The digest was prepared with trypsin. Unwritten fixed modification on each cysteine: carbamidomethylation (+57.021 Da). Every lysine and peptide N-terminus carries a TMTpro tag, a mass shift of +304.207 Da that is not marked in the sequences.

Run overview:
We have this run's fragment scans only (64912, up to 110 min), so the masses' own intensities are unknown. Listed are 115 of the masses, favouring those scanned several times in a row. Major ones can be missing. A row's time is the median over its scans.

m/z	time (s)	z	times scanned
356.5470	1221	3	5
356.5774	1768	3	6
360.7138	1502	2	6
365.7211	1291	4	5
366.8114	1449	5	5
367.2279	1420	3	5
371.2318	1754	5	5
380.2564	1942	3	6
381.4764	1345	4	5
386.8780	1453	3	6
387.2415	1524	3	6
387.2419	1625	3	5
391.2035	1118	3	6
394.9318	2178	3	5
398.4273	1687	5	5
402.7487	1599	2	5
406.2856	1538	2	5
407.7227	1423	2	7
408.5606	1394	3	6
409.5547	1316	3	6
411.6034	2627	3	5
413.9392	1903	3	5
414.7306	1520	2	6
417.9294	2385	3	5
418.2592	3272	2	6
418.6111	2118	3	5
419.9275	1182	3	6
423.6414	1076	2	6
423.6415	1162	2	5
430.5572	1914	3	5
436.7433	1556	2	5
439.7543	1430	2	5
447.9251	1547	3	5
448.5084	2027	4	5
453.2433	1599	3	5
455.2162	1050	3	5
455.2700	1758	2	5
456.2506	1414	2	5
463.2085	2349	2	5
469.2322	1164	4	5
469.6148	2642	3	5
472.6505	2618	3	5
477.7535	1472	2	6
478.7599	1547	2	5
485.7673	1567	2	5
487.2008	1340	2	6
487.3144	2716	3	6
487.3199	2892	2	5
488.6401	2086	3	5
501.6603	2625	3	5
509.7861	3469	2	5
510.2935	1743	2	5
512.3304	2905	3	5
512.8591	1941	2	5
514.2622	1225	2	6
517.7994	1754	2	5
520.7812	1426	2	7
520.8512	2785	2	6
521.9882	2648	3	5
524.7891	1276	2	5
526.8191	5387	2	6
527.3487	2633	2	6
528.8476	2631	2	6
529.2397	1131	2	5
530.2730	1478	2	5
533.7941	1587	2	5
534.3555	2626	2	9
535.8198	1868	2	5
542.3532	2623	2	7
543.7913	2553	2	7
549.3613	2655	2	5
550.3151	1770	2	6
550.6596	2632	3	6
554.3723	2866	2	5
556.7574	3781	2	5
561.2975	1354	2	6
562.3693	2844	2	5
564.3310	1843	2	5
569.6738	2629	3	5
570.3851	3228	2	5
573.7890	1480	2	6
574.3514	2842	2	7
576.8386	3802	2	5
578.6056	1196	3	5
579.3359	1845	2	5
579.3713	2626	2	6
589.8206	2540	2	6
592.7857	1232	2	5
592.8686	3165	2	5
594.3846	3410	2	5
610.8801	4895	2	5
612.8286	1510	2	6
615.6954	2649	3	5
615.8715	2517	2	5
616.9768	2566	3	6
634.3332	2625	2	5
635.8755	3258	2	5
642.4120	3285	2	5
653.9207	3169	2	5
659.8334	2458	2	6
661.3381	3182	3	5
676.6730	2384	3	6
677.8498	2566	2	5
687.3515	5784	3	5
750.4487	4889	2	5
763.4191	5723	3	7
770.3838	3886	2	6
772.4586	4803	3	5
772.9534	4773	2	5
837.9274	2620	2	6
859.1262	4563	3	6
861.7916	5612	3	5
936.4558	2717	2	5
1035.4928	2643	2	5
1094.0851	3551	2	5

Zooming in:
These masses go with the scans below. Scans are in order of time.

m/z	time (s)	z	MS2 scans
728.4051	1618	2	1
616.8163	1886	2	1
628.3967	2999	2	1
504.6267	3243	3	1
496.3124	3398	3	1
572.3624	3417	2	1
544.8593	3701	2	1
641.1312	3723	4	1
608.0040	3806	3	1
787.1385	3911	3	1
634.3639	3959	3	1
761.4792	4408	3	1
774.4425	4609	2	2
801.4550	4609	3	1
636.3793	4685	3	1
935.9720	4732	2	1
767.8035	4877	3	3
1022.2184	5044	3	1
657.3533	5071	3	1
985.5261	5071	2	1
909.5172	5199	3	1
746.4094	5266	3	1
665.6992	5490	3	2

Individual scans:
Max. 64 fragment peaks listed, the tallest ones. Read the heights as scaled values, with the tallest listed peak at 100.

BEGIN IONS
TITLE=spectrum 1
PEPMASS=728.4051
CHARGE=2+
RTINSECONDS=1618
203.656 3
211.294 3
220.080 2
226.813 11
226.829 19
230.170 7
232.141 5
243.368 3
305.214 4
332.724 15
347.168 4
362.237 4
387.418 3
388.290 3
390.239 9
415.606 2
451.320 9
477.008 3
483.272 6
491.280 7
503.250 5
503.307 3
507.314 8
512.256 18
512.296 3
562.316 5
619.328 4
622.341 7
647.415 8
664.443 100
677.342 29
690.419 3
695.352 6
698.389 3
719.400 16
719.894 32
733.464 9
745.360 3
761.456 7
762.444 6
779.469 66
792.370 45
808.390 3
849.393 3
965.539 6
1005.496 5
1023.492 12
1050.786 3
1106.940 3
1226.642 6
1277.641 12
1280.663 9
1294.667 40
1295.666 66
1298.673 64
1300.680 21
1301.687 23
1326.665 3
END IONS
Best candidate: GEADN(deam)GRK (very strong)
Explained peaks: 451.320 [y1], 664.443 [y3], 779.469 [y4], 390.239 [y4^2+], 965.539 [y6], 483.272 [y6^2+], 362.237 [b1], 491.280 [b2], 562.316 [b3], 677.342 [b4], 792.370 [b5], 849.393 [b6], 1005.496 [b7], 503.250 [b7^2+], 647.415 [y3-NH3], 761.456 [y4-H2O], 762.444 [y4-NH3], 719.400 [p-H2O^2+], 719.894 [p-NH3^2+], 305.214 [intact tag]

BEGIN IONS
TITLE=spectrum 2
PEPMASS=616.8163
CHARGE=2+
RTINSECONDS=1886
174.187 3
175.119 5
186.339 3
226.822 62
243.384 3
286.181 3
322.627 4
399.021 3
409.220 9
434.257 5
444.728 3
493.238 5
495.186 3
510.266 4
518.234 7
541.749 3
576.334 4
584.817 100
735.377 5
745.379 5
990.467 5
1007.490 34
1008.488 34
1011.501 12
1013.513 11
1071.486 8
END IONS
Best candidate: EAAM(ox)TYAR (strong)
Explained peaks: 175.119 [y1], 409.220 [y3], 510.266 [y4], 434.257 [b1], 576.334 [b3], 493.238 [y4-NH3], 735.377 [y7-CH4SO], 584.817 [p-CH4SO^2+]

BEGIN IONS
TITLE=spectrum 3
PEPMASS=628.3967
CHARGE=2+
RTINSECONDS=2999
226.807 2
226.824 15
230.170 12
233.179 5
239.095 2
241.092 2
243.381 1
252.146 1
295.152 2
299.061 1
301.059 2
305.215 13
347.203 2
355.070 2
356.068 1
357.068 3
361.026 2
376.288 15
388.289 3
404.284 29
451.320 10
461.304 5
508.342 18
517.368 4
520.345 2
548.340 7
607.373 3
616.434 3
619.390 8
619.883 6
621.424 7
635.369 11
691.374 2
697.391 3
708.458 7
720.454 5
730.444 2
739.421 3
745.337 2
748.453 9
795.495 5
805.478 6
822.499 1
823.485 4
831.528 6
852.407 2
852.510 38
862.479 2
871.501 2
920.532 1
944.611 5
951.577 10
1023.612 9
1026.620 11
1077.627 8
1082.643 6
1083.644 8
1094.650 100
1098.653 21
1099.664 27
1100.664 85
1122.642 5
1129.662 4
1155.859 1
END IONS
Best candidate: VGSSLGK (very strong)
Explained peaks: 451.320 [y1], 508.342 [y2], 621.424 [y3], 708.458 [y4], 795.495 [y5], 852.510 [y6], 404.284 [b1], 461.304 [b2], 548.340 [b3], 635.369 [b4], 748.453 [b5], 805.478 [b6], 730.444 [b5-H2O], 376.288 [a1], 520.345 [a3], 607.373 [a4], 720.454 [a5], 619.390 [p-H2O^2+], 619.883 [p-NH3^2+], 305.215 [intact tag]

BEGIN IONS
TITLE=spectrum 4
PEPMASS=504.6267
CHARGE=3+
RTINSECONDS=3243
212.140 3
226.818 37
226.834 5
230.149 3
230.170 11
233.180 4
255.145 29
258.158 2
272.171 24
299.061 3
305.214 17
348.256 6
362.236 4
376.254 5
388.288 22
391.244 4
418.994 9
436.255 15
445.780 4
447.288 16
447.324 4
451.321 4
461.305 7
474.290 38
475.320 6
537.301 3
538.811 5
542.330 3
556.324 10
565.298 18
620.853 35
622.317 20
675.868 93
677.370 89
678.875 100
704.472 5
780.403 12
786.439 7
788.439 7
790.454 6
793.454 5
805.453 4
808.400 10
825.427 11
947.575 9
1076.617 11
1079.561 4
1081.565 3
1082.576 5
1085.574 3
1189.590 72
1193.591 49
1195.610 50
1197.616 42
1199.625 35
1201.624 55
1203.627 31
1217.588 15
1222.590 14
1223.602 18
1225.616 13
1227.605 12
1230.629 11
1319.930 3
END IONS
Best candidate: MEGWKPR (very strong)
Explained peaks: 272.171 [y2], 704.472 [y3], 445.780 [y4^2+], 947.575 [y5], 474.290 [y5^2+], 1076.617 [y6], 538.811 [y6^2+], 436.255 [b1], 565.298 [b2], 622.317 [b3], 808.400 [b4], 620.853 [b5^2+], 255.145 [y2-NH3], 537.301 [a2], 780.403 [a4], 305.214 [intact tag]

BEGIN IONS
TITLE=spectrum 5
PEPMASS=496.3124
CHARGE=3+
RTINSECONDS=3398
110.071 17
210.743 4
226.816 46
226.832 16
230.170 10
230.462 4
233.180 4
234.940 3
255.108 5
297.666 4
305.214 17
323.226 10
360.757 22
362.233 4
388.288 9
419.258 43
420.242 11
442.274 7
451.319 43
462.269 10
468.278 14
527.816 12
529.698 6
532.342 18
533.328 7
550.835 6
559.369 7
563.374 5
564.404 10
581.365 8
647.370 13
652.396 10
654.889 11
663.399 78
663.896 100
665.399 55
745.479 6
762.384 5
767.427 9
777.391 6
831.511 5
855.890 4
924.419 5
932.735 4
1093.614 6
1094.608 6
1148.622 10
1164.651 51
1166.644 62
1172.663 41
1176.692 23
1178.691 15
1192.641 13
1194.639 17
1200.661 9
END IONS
Best candidate: YLADRLK (strong)
Explained peaks: 451.319 [y1], 564.404 [y2], 360.757 [y3^2+], 468.278 [b1], 581.365 [b2], 652.396 [b3], 767.427 [b4], 462.269 [b5^2+], 305.214 [intact tag]

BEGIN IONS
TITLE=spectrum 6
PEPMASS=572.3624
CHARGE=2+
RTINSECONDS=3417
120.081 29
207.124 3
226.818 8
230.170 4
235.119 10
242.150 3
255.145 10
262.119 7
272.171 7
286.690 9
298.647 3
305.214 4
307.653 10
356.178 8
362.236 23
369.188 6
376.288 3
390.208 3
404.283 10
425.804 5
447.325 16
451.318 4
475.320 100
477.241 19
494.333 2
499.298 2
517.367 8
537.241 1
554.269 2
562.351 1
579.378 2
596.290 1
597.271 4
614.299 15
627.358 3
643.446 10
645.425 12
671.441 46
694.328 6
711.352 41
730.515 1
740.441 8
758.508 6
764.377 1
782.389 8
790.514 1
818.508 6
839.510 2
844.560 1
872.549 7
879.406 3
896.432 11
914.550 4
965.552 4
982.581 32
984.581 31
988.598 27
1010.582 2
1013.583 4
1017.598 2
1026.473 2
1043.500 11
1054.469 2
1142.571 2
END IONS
Best candidate: VIQLNPR (strong)
Explained peaks: 272.171 [y2], 499.298 [y4], 627.358 [y5], 740.441 [y6], 404.283 [b1], 517.367 [b2], 645.425 [b3], 758.508 [b4], 872.549 [b5], 255.145 [y2-NH3], 369.188 [y3-NH3], 376.288 [a1], 730.515 [a4], 844.560 [a5], 305.214 [intact tag]
Another precursor seems to contribute: GIPVFNAPHSNTR (3+), giving 390.208 [y3], 475.320 [b2], 477.241 [y4], 614.299 [y5], 671.441 [b4], 711.352 [y6], 782.389 [y7], 818.508 [b5], 896.432 [y8], 1043.500 [y9], 1142.571 [y10]

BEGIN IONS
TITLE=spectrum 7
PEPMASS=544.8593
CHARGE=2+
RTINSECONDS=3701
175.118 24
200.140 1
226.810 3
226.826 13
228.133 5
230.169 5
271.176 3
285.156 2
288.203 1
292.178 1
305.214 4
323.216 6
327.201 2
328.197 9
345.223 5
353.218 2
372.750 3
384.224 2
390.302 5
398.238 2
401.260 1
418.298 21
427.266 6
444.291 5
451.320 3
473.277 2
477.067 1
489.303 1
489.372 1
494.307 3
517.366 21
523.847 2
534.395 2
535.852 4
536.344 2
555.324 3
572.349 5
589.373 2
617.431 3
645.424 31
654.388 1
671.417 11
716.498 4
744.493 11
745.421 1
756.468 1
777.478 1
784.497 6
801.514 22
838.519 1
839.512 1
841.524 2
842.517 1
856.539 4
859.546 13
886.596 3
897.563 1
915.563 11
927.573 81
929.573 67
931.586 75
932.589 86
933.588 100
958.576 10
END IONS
Best candidate: LVQVGIR (strong)
Explained peaks: 175.118 [y1], 288.203 [y2], 345.223 [y3], 444.291 [y4], 572.349 [y5], 671.417 [y6], 418.298 [b1], 517.366 [b2], 645.424 [b3], 744.493 [b4], 801.514 [b5], 271.176 [y2-NH3], 328.197 [y3-NH3], 427.266 [y4-NH3], 555.324 [y5-NH3], 654.388 [y6-NH3], 897.563 [b6-NH3], 390.302 [a1], 489.372 [a2], 617.431 [a3], 716.498 [a4], 535.852 [p-H2O^2+], 536.344 [p-NH3^2+], 285.156 [int QVG], 327.201 [int VQV], 384.224 [int VQVG], 398.238 [int QVGI], 305.214 [intact tag]

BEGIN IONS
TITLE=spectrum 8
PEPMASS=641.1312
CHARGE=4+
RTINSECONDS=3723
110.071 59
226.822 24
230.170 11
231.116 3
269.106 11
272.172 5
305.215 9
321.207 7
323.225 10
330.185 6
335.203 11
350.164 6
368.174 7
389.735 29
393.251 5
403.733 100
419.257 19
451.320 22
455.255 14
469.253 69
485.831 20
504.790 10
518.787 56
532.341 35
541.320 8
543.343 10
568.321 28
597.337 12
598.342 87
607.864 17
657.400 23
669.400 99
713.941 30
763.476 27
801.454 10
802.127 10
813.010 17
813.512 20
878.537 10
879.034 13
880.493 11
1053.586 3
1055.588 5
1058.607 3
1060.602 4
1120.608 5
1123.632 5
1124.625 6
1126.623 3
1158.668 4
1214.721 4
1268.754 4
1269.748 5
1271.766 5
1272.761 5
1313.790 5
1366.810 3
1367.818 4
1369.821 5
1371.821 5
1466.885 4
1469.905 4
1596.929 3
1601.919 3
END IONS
Best candidate: NLHHMVVIVEDSKK (very strong)
Explained peaks: 451.320 [y1], 485.831 [y3^2+], 543.343 [y4^2+], 1214.721 [y5], 607.864 [y5^2+], 1313.790 [y6], 657.400 [y6^2+], 713.941 [y7^2+], 763.476 [y8^2+], 813.010 [y9^2+], 878.537 [y10^2+], 419.257 [b1], 532.341 [b2], 669.400 [b3], 335.203 [b3^2+], 403.733 [b4^2+], 469.253 [b5^2+], 518.787 [b6^2+], 568.321 [b7^2+], 231.116 [int MV], 269.106 [int HM], 330.185 [int MVV], 368.174 [int HMV], 110.071 [imm H], 305.215 [intact tag], 813.512 [y9^2+ isotope], 879.034 [y10^2+ isotope]

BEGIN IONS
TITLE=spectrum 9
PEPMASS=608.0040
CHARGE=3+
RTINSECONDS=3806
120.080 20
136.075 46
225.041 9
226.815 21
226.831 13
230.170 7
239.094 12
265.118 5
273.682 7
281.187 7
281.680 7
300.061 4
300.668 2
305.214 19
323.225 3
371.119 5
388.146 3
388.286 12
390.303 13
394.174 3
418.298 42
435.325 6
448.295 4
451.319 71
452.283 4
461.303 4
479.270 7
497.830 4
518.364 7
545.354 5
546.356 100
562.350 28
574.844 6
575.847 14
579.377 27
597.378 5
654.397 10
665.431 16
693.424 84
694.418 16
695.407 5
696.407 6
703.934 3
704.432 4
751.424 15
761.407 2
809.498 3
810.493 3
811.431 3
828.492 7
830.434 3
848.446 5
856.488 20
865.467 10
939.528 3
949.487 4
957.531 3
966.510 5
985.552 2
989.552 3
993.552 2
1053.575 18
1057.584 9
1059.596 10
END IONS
Best candidate: IQFYTNGDQK (very strong)
Explained peaks: 451.319 [y1], 579.377 [y2], 751.424 [y4], 865.467 [y5], 966.510 [y6], 418.298 [b1], 546.356 [b2], 693.424 [b3], 856.488 [b4], 957.531 [b5], 562.350 [y2-NH3], 281.680 [y2-NH3^2+], 848.446 [y5-NH3], 949.487 [y6-NH3], 939.528 [b5-H2O], 1053.575 [b6-H2O], 390.303 [a1], 518.364 [a2], 665.431 [a3], 828.492 [a4], 265.118 [int YT], 388.146 [int TNGD], 120.080 [imm F], 136.075 [imm Y], 305.214 [intact tag]

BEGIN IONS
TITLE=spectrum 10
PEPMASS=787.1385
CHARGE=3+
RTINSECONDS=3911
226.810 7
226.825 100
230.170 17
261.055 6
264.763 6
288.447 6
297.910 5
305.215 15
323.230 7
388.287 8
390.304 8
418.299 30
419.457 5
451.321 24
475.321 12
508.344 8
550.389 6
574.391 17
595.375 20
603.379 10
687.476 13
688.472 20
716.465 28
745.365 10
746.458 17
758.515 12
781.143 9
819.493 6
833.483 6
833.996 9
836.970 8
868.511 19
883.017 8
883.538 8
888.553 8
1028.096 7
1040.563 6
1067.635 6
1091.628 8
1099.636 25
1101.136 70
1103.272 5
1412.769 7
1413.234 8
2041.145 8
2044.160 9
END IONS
Best candidate: LGVIAEKGDSSVSGK (very strong)
Explained peaks: 451.321 [y1], 508.344 [y2], 595.375 [y3], 868.511 [y6], 1040.563 [y8], 836.970 [y11^2+], 418.299 [b1], 475.321 [b2], 574.391 [b3], 687.476 [b4], 758.515 [b5], 746.458 [b9^2+], 833.483 [b11^2+], 883.017 [b12^2+], 390.304 [a1], 781.143 [p-H2O^3+], 305.215 [intact tag]

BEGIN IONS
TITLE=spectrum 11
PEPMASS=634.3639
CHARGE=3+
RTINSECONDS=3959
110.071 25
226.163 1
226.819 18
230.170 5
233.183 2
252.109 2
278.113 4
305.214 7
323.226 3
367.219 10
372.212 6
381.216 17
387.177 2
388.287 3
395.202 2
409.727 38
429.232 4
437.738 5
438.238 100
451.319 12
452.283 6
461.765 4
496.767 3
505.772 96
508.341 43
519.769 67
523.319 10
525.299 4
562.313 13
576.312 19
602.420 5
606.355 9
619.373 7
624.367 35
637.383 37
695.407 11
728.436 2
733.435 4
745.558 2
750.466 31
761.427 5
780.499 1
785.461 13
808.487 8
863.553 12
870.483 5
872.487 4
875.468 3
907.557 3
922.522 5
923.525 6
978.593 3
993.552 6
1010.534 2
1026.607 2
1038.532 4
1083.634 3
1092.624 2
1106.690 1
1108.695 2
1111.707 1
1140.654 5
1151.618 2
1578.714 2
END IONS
Best candidate: FATHGGYLLQ(deam)GK (very strong)
Explained peaks: 451.319 [y1], 226.163 [y1^2+], 508.341 [y2], 637.383 [y3], 750.466 [y4], 863.553 [y5], 1026.607 [y6], 1083.634 [y7], 1140.654 [y8], 452.283 [b1], 523.319 [b2], 624.367 [b3], 761.427 [b4], 381.216 [b4^2+], 409.727 [b5^2+], 875.468 [b6], 438.238 [b6^2+], 1038.532 [b7], 519.769 [b7^2+], 1151.618 [b8], 576.312 [b8^2+], 619.373 [y3-H2O], 733.435 [y4-NH3], 562.313 [y8-NH3^2+], 606.355 [b3-H2O], 372.212 [b4-H2O^2+], 429.232 [b6-H2O^2+], 1010.534 [a7], 252.109 [int HGG], 278.113 [int GGY], 110.071 [imm H], 305.214 [intact tag]

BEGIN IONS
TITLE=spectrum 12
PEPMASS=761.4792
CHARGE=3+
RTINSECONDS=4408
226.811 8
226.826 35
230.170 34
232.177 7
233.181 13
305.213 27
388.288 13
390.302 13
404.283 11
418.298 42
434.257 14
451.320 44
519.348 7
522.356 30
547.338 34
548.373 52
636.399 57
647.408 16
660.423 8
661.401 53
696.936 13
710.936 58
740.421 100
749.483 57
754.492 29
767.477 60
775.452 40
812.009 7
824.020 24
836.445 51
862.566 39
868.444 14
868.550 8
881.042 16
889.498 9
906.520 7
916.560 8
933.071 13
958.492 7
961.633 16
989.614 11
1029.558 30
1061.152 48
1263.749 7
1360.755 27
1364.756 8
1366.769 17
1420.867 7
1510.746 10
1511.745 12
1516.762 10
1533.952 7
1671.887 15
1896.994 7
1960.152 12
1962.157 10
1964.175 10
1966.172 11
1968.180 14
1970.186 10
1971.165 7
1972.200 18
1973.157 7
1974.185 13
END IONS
Best candidate: IELDNKVIINAK (very strong)
Explained peaks: 451.320 [y1], 522.356 [y2], 636.399 [y3], 749.483 [y4], 862.566 [y5], 961.633 [y6], 754.492 [y8^2+], 812.009 [y9^2+], 868.550 [y10^2+], 933.071 [y11^2+], 418.298 [b1], 547.338 [b2], 660.423 [b3], 775.452 [b4], 889.498 [b5], 661.401 [b6^2+], 1420.867 [b7], 710.936 [b7^2+], 1533.952 [b8], 767.477 [b8^2+], 824.020 [b9^2+], 881.042 [b10^2+], 916.560 [b11^2+], 390.302 [a1], 519.348 [a2], 305.213 [intact tag]

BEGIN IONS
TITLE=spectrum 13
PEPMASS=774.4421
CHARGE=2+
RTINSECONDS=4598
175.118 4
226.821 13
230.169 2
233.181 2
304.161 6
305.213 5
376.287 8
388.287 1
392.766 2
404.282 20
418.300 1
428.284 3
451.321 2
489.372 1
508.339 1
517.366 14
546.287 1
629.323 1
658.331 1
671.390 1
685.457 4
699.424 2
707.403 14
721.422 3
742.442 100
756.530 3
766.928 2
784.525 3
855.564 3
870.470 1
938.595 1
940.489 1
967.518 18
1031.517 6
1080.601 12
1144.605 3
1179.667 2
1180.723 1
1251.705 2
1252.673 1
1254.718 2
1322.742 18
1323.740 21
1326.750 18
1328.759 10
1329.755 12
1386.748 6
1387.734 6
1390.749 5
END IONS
Best candidate: VLPAVAM(ox)LEER (very strong)
Explained peaks: 175.118 [y1], 304.161 [y2], 546.287 [y4], 1031.517 [y9], 1144.605 [y10], 404.282 [b1], 517.366 [b2], 685.457 [b4], 784.525 [b5], 855.564 [b6], 629.323 [y5-CH4SO], 870.470 [y8-CH4SO], 967.518 [y9-CH4SO], 1080.601 [y10-CH4SO], 938.595 [b7-CH4SO], 1180.723 [b9-CH4SO], 376.287 [a1], 489.372 [a2], 756.530 [a5], 742.442 [p-CH4SO^2+], 305.213 [intact tag]

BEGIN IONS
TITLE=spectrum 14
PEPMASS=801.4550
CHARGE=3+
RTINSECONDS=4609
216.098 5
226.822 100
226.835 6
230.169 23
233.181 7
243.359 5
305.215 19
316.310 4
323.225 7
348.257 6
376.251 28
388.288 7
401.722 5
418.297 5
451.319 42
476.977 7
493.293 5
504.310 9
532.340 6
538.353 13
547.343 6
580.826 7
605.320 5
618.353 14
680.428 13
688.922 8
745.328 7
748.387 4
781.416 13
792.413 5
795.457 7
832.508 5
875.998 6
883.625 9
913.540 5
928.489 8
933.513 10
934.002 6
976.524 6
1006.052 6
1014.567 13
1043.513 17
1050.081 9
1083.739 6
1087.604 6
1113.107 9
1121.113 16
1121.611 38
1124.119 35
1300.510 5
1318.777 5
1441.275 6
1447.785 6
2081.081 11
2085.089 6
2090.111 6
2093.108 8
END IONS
Best candidate: AQNYFDFESLKK (very strong)
Explained peaks: 451.319 [y1], 883.625 [y2], 1083.739 [y4], 680.428 [y6^2+], 376.251 [b1], 504.310 [b2], 618.353 [b3], 781.416 [b4], 928.489 [b5], 1043.513 [b6], 976.524 [b11^2+], 348.257 [a1], 795.457 [p-H2O^3+], 305.215 [intact tag]

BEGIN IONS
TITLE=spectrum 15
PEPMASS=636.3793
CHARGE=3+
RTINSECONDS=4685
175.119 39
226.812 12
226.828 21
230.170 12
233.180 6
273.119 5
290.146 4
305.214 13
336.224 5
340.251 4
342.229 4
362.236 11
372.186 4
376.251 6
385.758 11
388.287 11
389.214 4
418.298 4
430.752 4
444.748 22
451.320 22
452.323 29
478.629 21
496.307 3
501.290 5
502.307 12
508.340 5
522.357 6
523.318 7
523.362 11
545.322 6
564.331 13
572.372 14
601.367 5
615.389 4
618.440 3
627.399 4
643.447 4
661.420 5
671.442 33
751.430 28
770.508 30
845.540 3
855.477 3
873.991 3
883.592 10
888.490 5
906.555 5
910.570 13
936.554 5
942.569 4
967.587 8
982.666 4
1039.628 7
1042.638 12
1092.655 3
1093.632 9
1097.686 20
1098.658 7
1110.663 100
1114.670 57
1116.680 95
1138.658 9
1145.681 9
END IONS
Best candidate: AFIDHLKAEGVV (moderate)
Explained peaks: 906.555 [y6], 376.251 [b1], 523.318 [b2], 751.430 [b4], 888.490 [b5], 444.748 [b5^2+], 501.290 [b6^2+], 305.214 [intact tag]
Another precursor seems to contribute: GPLVVLVDR (2+), giving 175.119 [y1], 290.146 [y2], 389.214 [y3], 572.372 [b3], 601.367 [y5], 671.442 [b4], 770.508 [b5], 883.592 [b6], 910.570 [y8], 982.666 [b7], 1097.686 [b8]

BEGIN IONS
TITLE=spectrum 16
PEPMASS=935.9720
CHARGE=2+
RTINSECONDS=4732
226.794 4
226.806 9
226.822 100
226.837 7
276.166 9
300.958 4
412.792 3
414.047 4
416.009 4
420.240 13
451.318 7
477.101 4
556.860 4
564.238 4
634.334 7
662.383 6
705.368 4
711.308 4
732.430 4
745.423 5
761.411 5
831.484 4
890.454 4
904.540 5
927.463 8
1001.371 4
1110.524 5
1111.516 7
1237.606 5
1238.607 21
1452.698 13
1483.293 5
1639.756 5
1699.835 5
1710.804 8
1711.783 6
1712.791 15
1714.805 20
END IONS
Best candidate: DVDAFEELATAETR (strong)
Explained peaks: 276.166 [y2], 761.411 [y7], 890.454 [y8], 1237.606 [y11], 420.240 [b1], 634.334 [b3], 705.368 [b4], 1110.524 [b7], 927.463 [p-NH3^2+]

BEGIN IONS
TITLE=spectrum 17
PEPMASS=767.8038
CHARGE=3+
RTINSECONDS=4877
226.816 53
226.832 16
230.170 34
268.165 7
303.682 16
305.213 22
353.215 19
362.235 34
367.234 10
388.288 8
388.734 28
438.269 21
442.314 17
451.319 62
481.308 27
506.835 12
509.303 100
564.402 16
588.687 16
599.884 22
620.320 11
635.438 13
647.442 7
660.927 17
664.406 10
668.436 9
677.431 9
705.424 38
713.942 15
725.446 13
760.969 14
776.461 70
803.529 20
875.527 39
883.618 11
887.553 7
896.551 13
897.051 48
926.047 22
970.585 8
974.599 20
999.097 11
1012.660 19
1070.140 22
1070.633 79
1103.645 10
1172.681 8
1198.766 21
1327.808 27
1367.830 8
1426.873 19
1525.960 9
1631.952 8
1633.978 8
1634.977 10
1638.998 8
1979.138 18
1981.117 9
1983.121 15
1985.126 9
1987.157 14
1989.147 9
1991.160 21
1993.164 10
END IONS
Best candidate: GFPVAVVESVEKK (very strong)
Explained peaks: 451.319 [y1], 883.618 [y2], 442.314 [y2^2+], 1012.660 [y3], 506.835 [y3^2+], 1198.766 [y5], 599.884 [y5^2+], 1327.808 [y6], 664.406 [y6^2+], 1426.873 [y7], 713.942 [y7^2+], 897.051 [y11^2+], 970.585 [y12^2+], 362.235 [b1], 509.303 [b2], 705.424 [b4], 776.461 [b5], 875.527 [b6], 974.599 [b7], 1103.645 [b8], 926.047 [b12^2+], 481.308 [a2], 677.431 [a4], 268.165 [int PVA], 367.234 [int PVAV], 305.213 [intact tag]

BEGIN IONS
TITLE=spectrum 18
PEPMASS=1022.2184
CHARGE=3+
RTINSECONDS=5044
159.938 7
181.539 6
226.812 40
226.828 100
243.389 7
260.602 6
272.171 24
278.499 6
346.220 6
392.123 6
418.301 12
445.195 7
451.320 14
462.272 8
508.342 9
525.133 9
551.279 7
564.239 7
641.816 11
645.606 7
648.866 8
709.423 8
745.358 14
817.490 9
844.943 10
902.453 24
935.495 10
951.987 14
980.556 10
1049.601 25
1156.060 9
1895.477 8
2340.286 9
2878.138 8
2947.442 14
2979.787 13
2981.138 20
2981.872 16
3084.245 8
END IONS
Best candidate: LHYVYPYPHVDDVIPLMAEGK (strong)
Explained peaks: 451.320 [y1], 508.342 [y2], 1049.601 [y7], 418.301 [b1], 817.490 [b4], 980.556 [b5], 844.943 [b11^2+], 902.453 [b12^2+], 951.987 [b13^2+], 564.239 [int PHVDD]

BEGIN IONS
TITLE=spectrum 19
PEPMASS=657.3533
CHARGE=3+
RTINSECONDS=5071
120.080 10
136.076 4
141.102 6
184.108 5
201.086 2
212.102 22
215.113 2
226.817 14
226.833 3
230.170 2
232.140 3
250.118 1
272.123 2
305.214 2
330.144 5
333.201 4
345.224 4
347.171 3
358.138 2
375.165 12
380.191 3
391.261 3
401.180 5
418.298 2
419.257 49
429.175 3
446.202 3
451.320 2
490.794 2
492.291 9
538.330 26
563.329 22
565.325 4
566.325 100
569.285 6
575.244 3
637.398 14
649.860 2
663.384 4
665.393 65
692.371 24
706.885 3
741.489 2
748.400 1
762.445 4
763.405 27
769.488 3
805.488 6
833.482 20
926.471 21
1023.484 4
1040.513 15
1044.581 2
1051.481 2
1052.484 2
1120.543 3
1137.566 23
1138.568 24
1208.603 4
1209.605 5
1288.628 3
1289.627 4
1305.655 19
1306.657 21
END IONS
Best candidate: NFVPAPNYAEAFLGR (very strong)
Explained peaks: 232.140 [y2], 345.224 [y3], 492.291 [y4], 563.329 [y5], 692.371 [y6], 763.405 [y7], 926.471 [y8], 1040.513 [y9], 1137.566 [y10], 569.285 [y10^2+], 1208.603 [y11], 1305.655 [y12], 419.257 [b1], 566.325 [b2], 665.393 [b3], 762.445 [b4], 833.482 [b5], 1044.581 [b7], 215.113 [y2-NH3], 1023.484 [y9-NH3], 1120.543 [y10-NH3], 1288.628 [y12-NH3], 391.261 [a1], 538.330 [a2], 637.398 [a3], 805.488 [a5], 184.108 [int PN-CO], 201.086 [int AE], 212.102 [int PN], 272.123 [int AEA], 375.165 [int PNY], 380.191 [int PAPN], 446.202 [int APNY], 575.244 [int PNYAE], 120.080 [imm F], 136.076 [imm Y], 305.214 [intact tag], 1138.568 [y10 isotope], 1209.605 [y11 isotope], 1289.627 [y12-NH3 isotope], 1306.657 [y12 isotope]

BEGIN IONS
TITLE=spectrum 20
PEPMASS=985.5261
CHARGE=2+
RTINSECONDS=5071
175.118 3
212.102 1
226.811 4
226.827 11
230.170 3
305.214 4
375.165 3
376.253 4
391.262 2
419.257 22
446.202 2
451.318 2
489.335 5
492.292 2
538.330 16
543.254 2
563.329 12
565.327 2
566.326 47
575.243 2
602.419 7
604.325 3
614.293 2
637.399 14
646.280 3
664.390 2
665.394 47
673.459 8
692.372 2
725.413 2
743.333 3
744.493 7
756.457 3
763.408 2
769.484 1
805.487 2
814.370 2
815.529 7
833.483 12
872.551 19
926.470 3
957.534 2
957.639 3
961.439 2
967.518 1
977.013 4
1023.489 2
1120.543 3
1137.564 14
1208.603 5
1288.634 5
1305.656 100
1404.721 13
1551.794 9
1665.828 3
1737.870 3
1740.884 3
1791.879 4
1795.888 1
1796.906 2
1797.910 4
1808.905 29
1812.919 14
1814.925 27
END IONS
Same neutral mass as scan 19, in a different charge state and at about the same time. Shared peaks include that scan's y4, y5, y6, y7, y8, y10, y11 and y12.
Best candidate: NFVPAPNYAEAFLGR (very strong)
Explained peaks: 175.118 [y1], 492.292 [y4], 563.329 [y5], 692.372 [y6], 763.408 [y7], 926.470 [y8], 1137.564 [y10], 1208.603 [y11], 1305.656 [y12], 1404.721 [y13], 1551.794 [y14], 419.257 [b1], 566.326 [b2], 665.394 [b3], 833.483 [b5], 1023.489 [y9-NH3], 1120.543 [y10-NH3], 1288.634 [y12-NH3], 391.262 [a1], 538.330 [a2], 637.399 [a3], 805.487 [a5], 977.013 [p-NH3^2+], 212.102 [int PN], 375.165 [int PNY], 446.202 [int APNY], 543.254 [int PAPNY], 575.243 [int PNYAE], 614.293 [int PAPNYA], 646.280 [int PNYAEA], 305.214 [intact tag]

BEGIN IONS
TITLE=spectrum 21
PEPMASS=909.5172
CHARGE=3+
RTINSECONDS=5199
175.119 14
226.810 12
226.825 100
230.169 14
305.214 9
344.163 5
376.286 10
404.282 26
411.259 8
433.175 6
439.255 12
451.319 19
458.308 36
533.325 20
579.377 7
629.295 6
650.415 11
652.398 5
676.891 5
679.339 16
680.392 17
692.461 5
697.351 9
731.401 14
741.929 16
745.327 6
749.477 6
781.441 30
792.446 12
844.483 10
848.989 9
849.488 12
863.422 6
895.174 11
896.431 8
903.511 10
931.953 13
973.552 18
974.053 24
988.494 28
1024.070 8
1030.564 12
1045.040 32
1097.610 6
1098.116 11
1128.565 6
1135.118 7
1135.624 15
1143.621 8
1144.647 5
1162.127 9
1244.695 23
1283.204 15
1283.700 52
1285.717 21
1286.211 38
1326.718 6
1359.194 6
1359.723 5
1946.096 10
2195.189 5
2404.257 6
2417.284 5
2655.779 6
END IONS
Best candidate: VEFTPGKDTLWLTGDLVAR (very strong)
Explained peaks: 175.119 [y1], 458.308 [y4], 731.401 [y7], 844.483 [y8], 1030.564 [y9], 1244.695 [y11], 1359.723 [y12], 1946.096 [y15], 973.552 [y15^2+], 1024.070 [y16^2+], 1097.610 [y17^2+], 1162.127 [y18^2+], 404.282 [b1], 533.325 [b2], 680.392 [b3], 781.441 [b4], 741.929 [b8^2+], 792.446 [b9^2+], 848.989 [b10^2+], 1135.118 [b15^2+], 376.286 [a1], 652.398 [a3], 903.511 [p-H2O^3+], 305.214 [intact tag], 849.488 [b10^2+ isotope], 974.053 [y15^2+ isotope], 1098.116 [y17^2+ isotope], 1135.624 [b15^2+ isotope]

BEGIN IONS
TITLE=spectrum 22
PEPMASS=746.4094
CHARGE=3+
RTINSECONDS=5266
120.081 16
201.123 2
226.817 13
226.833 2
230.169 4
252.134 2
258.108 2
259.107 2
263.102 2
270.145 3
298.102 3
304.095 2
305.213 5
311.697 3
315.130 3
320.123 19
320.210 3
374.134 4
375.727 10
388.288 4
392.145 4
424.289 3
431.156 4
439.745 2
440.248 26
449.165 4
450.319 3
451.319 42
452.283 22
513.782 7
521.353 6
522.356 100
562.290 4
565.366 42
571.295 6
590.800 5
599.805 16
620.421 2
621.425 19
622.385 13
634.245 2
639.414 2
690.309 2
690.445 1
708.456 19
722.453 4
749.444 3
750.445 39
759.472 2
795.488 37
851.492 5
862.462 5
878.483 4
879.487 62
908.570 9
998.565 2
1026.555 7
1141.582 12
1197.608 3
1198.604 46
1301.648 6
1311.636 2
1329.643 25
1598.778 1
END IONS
Best candidate: FIGQEFDGMISSVAK (very strong)
Explained peaks: 451.319 [y1], 522.356 [y2], 621.425 [y3], 708.456 [y4], 795.488 [y5], 908.570 [y6], 452.283 [b1], 565.366 [b2], 622.385 [b3], 750.445 [b4], 879.487 [b5], 1026.555 [b6], 1141.582 [b7], 1198.604 [b8], 1329.643 [b9], 690.445 [y4-H2O], 862.462 [b5-NH3], 1311.636 [b9-H2O], 1598.778 [b12-H2O], 424.289 [a1], 722.453 [a4], 851.492 [a5], 998.565 [a6], 1301.648 [a9], 201.123 [int IS], 258.108 [int QE], 263.102 [int FD], 304.095 [int DGM], 315.130 [int GQE], 320.123 [int FDG], 374.134 [int EFD-H2O], 392.145 [int EFD], 449.165 [int EFDG], 120.081 [imm F], 305.213 [intact tag]

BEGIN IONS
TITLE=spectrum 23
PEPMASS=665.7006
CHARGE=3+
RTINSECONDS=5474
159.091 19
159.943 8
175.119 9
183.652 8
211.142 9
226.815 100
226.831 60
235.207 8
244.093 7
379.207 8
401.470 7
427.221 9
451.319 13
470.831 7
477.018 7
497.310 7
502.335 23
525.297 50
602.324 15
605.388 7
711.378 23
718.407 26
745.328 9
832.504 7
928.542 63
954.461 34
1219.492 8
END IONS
Best candidate: GYWQDLPLTDILTR (very strong)
Explained peaks: 175.119 [y1], 502.335 [y4], 718.407 [y6], 928.542 [y8], 525.297 [b2], 711.378 [b3], 954.461 [b5], 211.142 [int LP], 244.093 [int QD], 427.221 [int PLTD], 159.091 [imm W]

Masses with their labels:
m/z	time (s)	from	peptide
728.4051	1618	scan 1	GEADN(deam)GRK
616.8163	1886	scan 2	EAAM(ox)TYAR
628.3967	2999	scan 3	VGSSLGK
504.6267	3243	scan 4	MEGWKPR
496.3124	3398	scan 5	YLADRLK
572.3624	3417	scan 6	VIQLNPR
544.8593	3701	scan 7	LVQVGIR
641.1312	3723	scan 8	NLHHMVVIVEDSKK
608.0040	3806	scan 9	IQFYTNGDQK
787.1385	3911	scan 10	LGVIAEKGDSSVSGK
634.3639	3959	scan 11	FATHGGYLLQ(deam)GK
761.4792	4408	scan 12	IELDNKVIINAK
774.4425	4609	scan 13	VLPAVAM(ox)LEER
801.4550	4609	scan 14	AQNYFDFESLKK
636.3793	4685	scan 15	AFIDHLKAEGVV (uncertain)
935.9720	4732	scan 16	DVDAFEELATAETR
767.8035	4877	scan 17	GFPVAVVESVEKK
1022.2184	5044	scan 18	LHYVYPYPHVDDVIPLMAEGK
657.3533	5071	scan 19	NFVPAPNYAEAFLGR
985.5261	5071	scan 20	NFVPAPNYAEAFLGR
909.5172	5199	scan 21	VEFTPGKDTLWLTGDLVAR
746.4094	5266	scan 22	FIGQEFDGMISSVAK
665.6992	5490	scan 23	GYWQDLPLTDILTR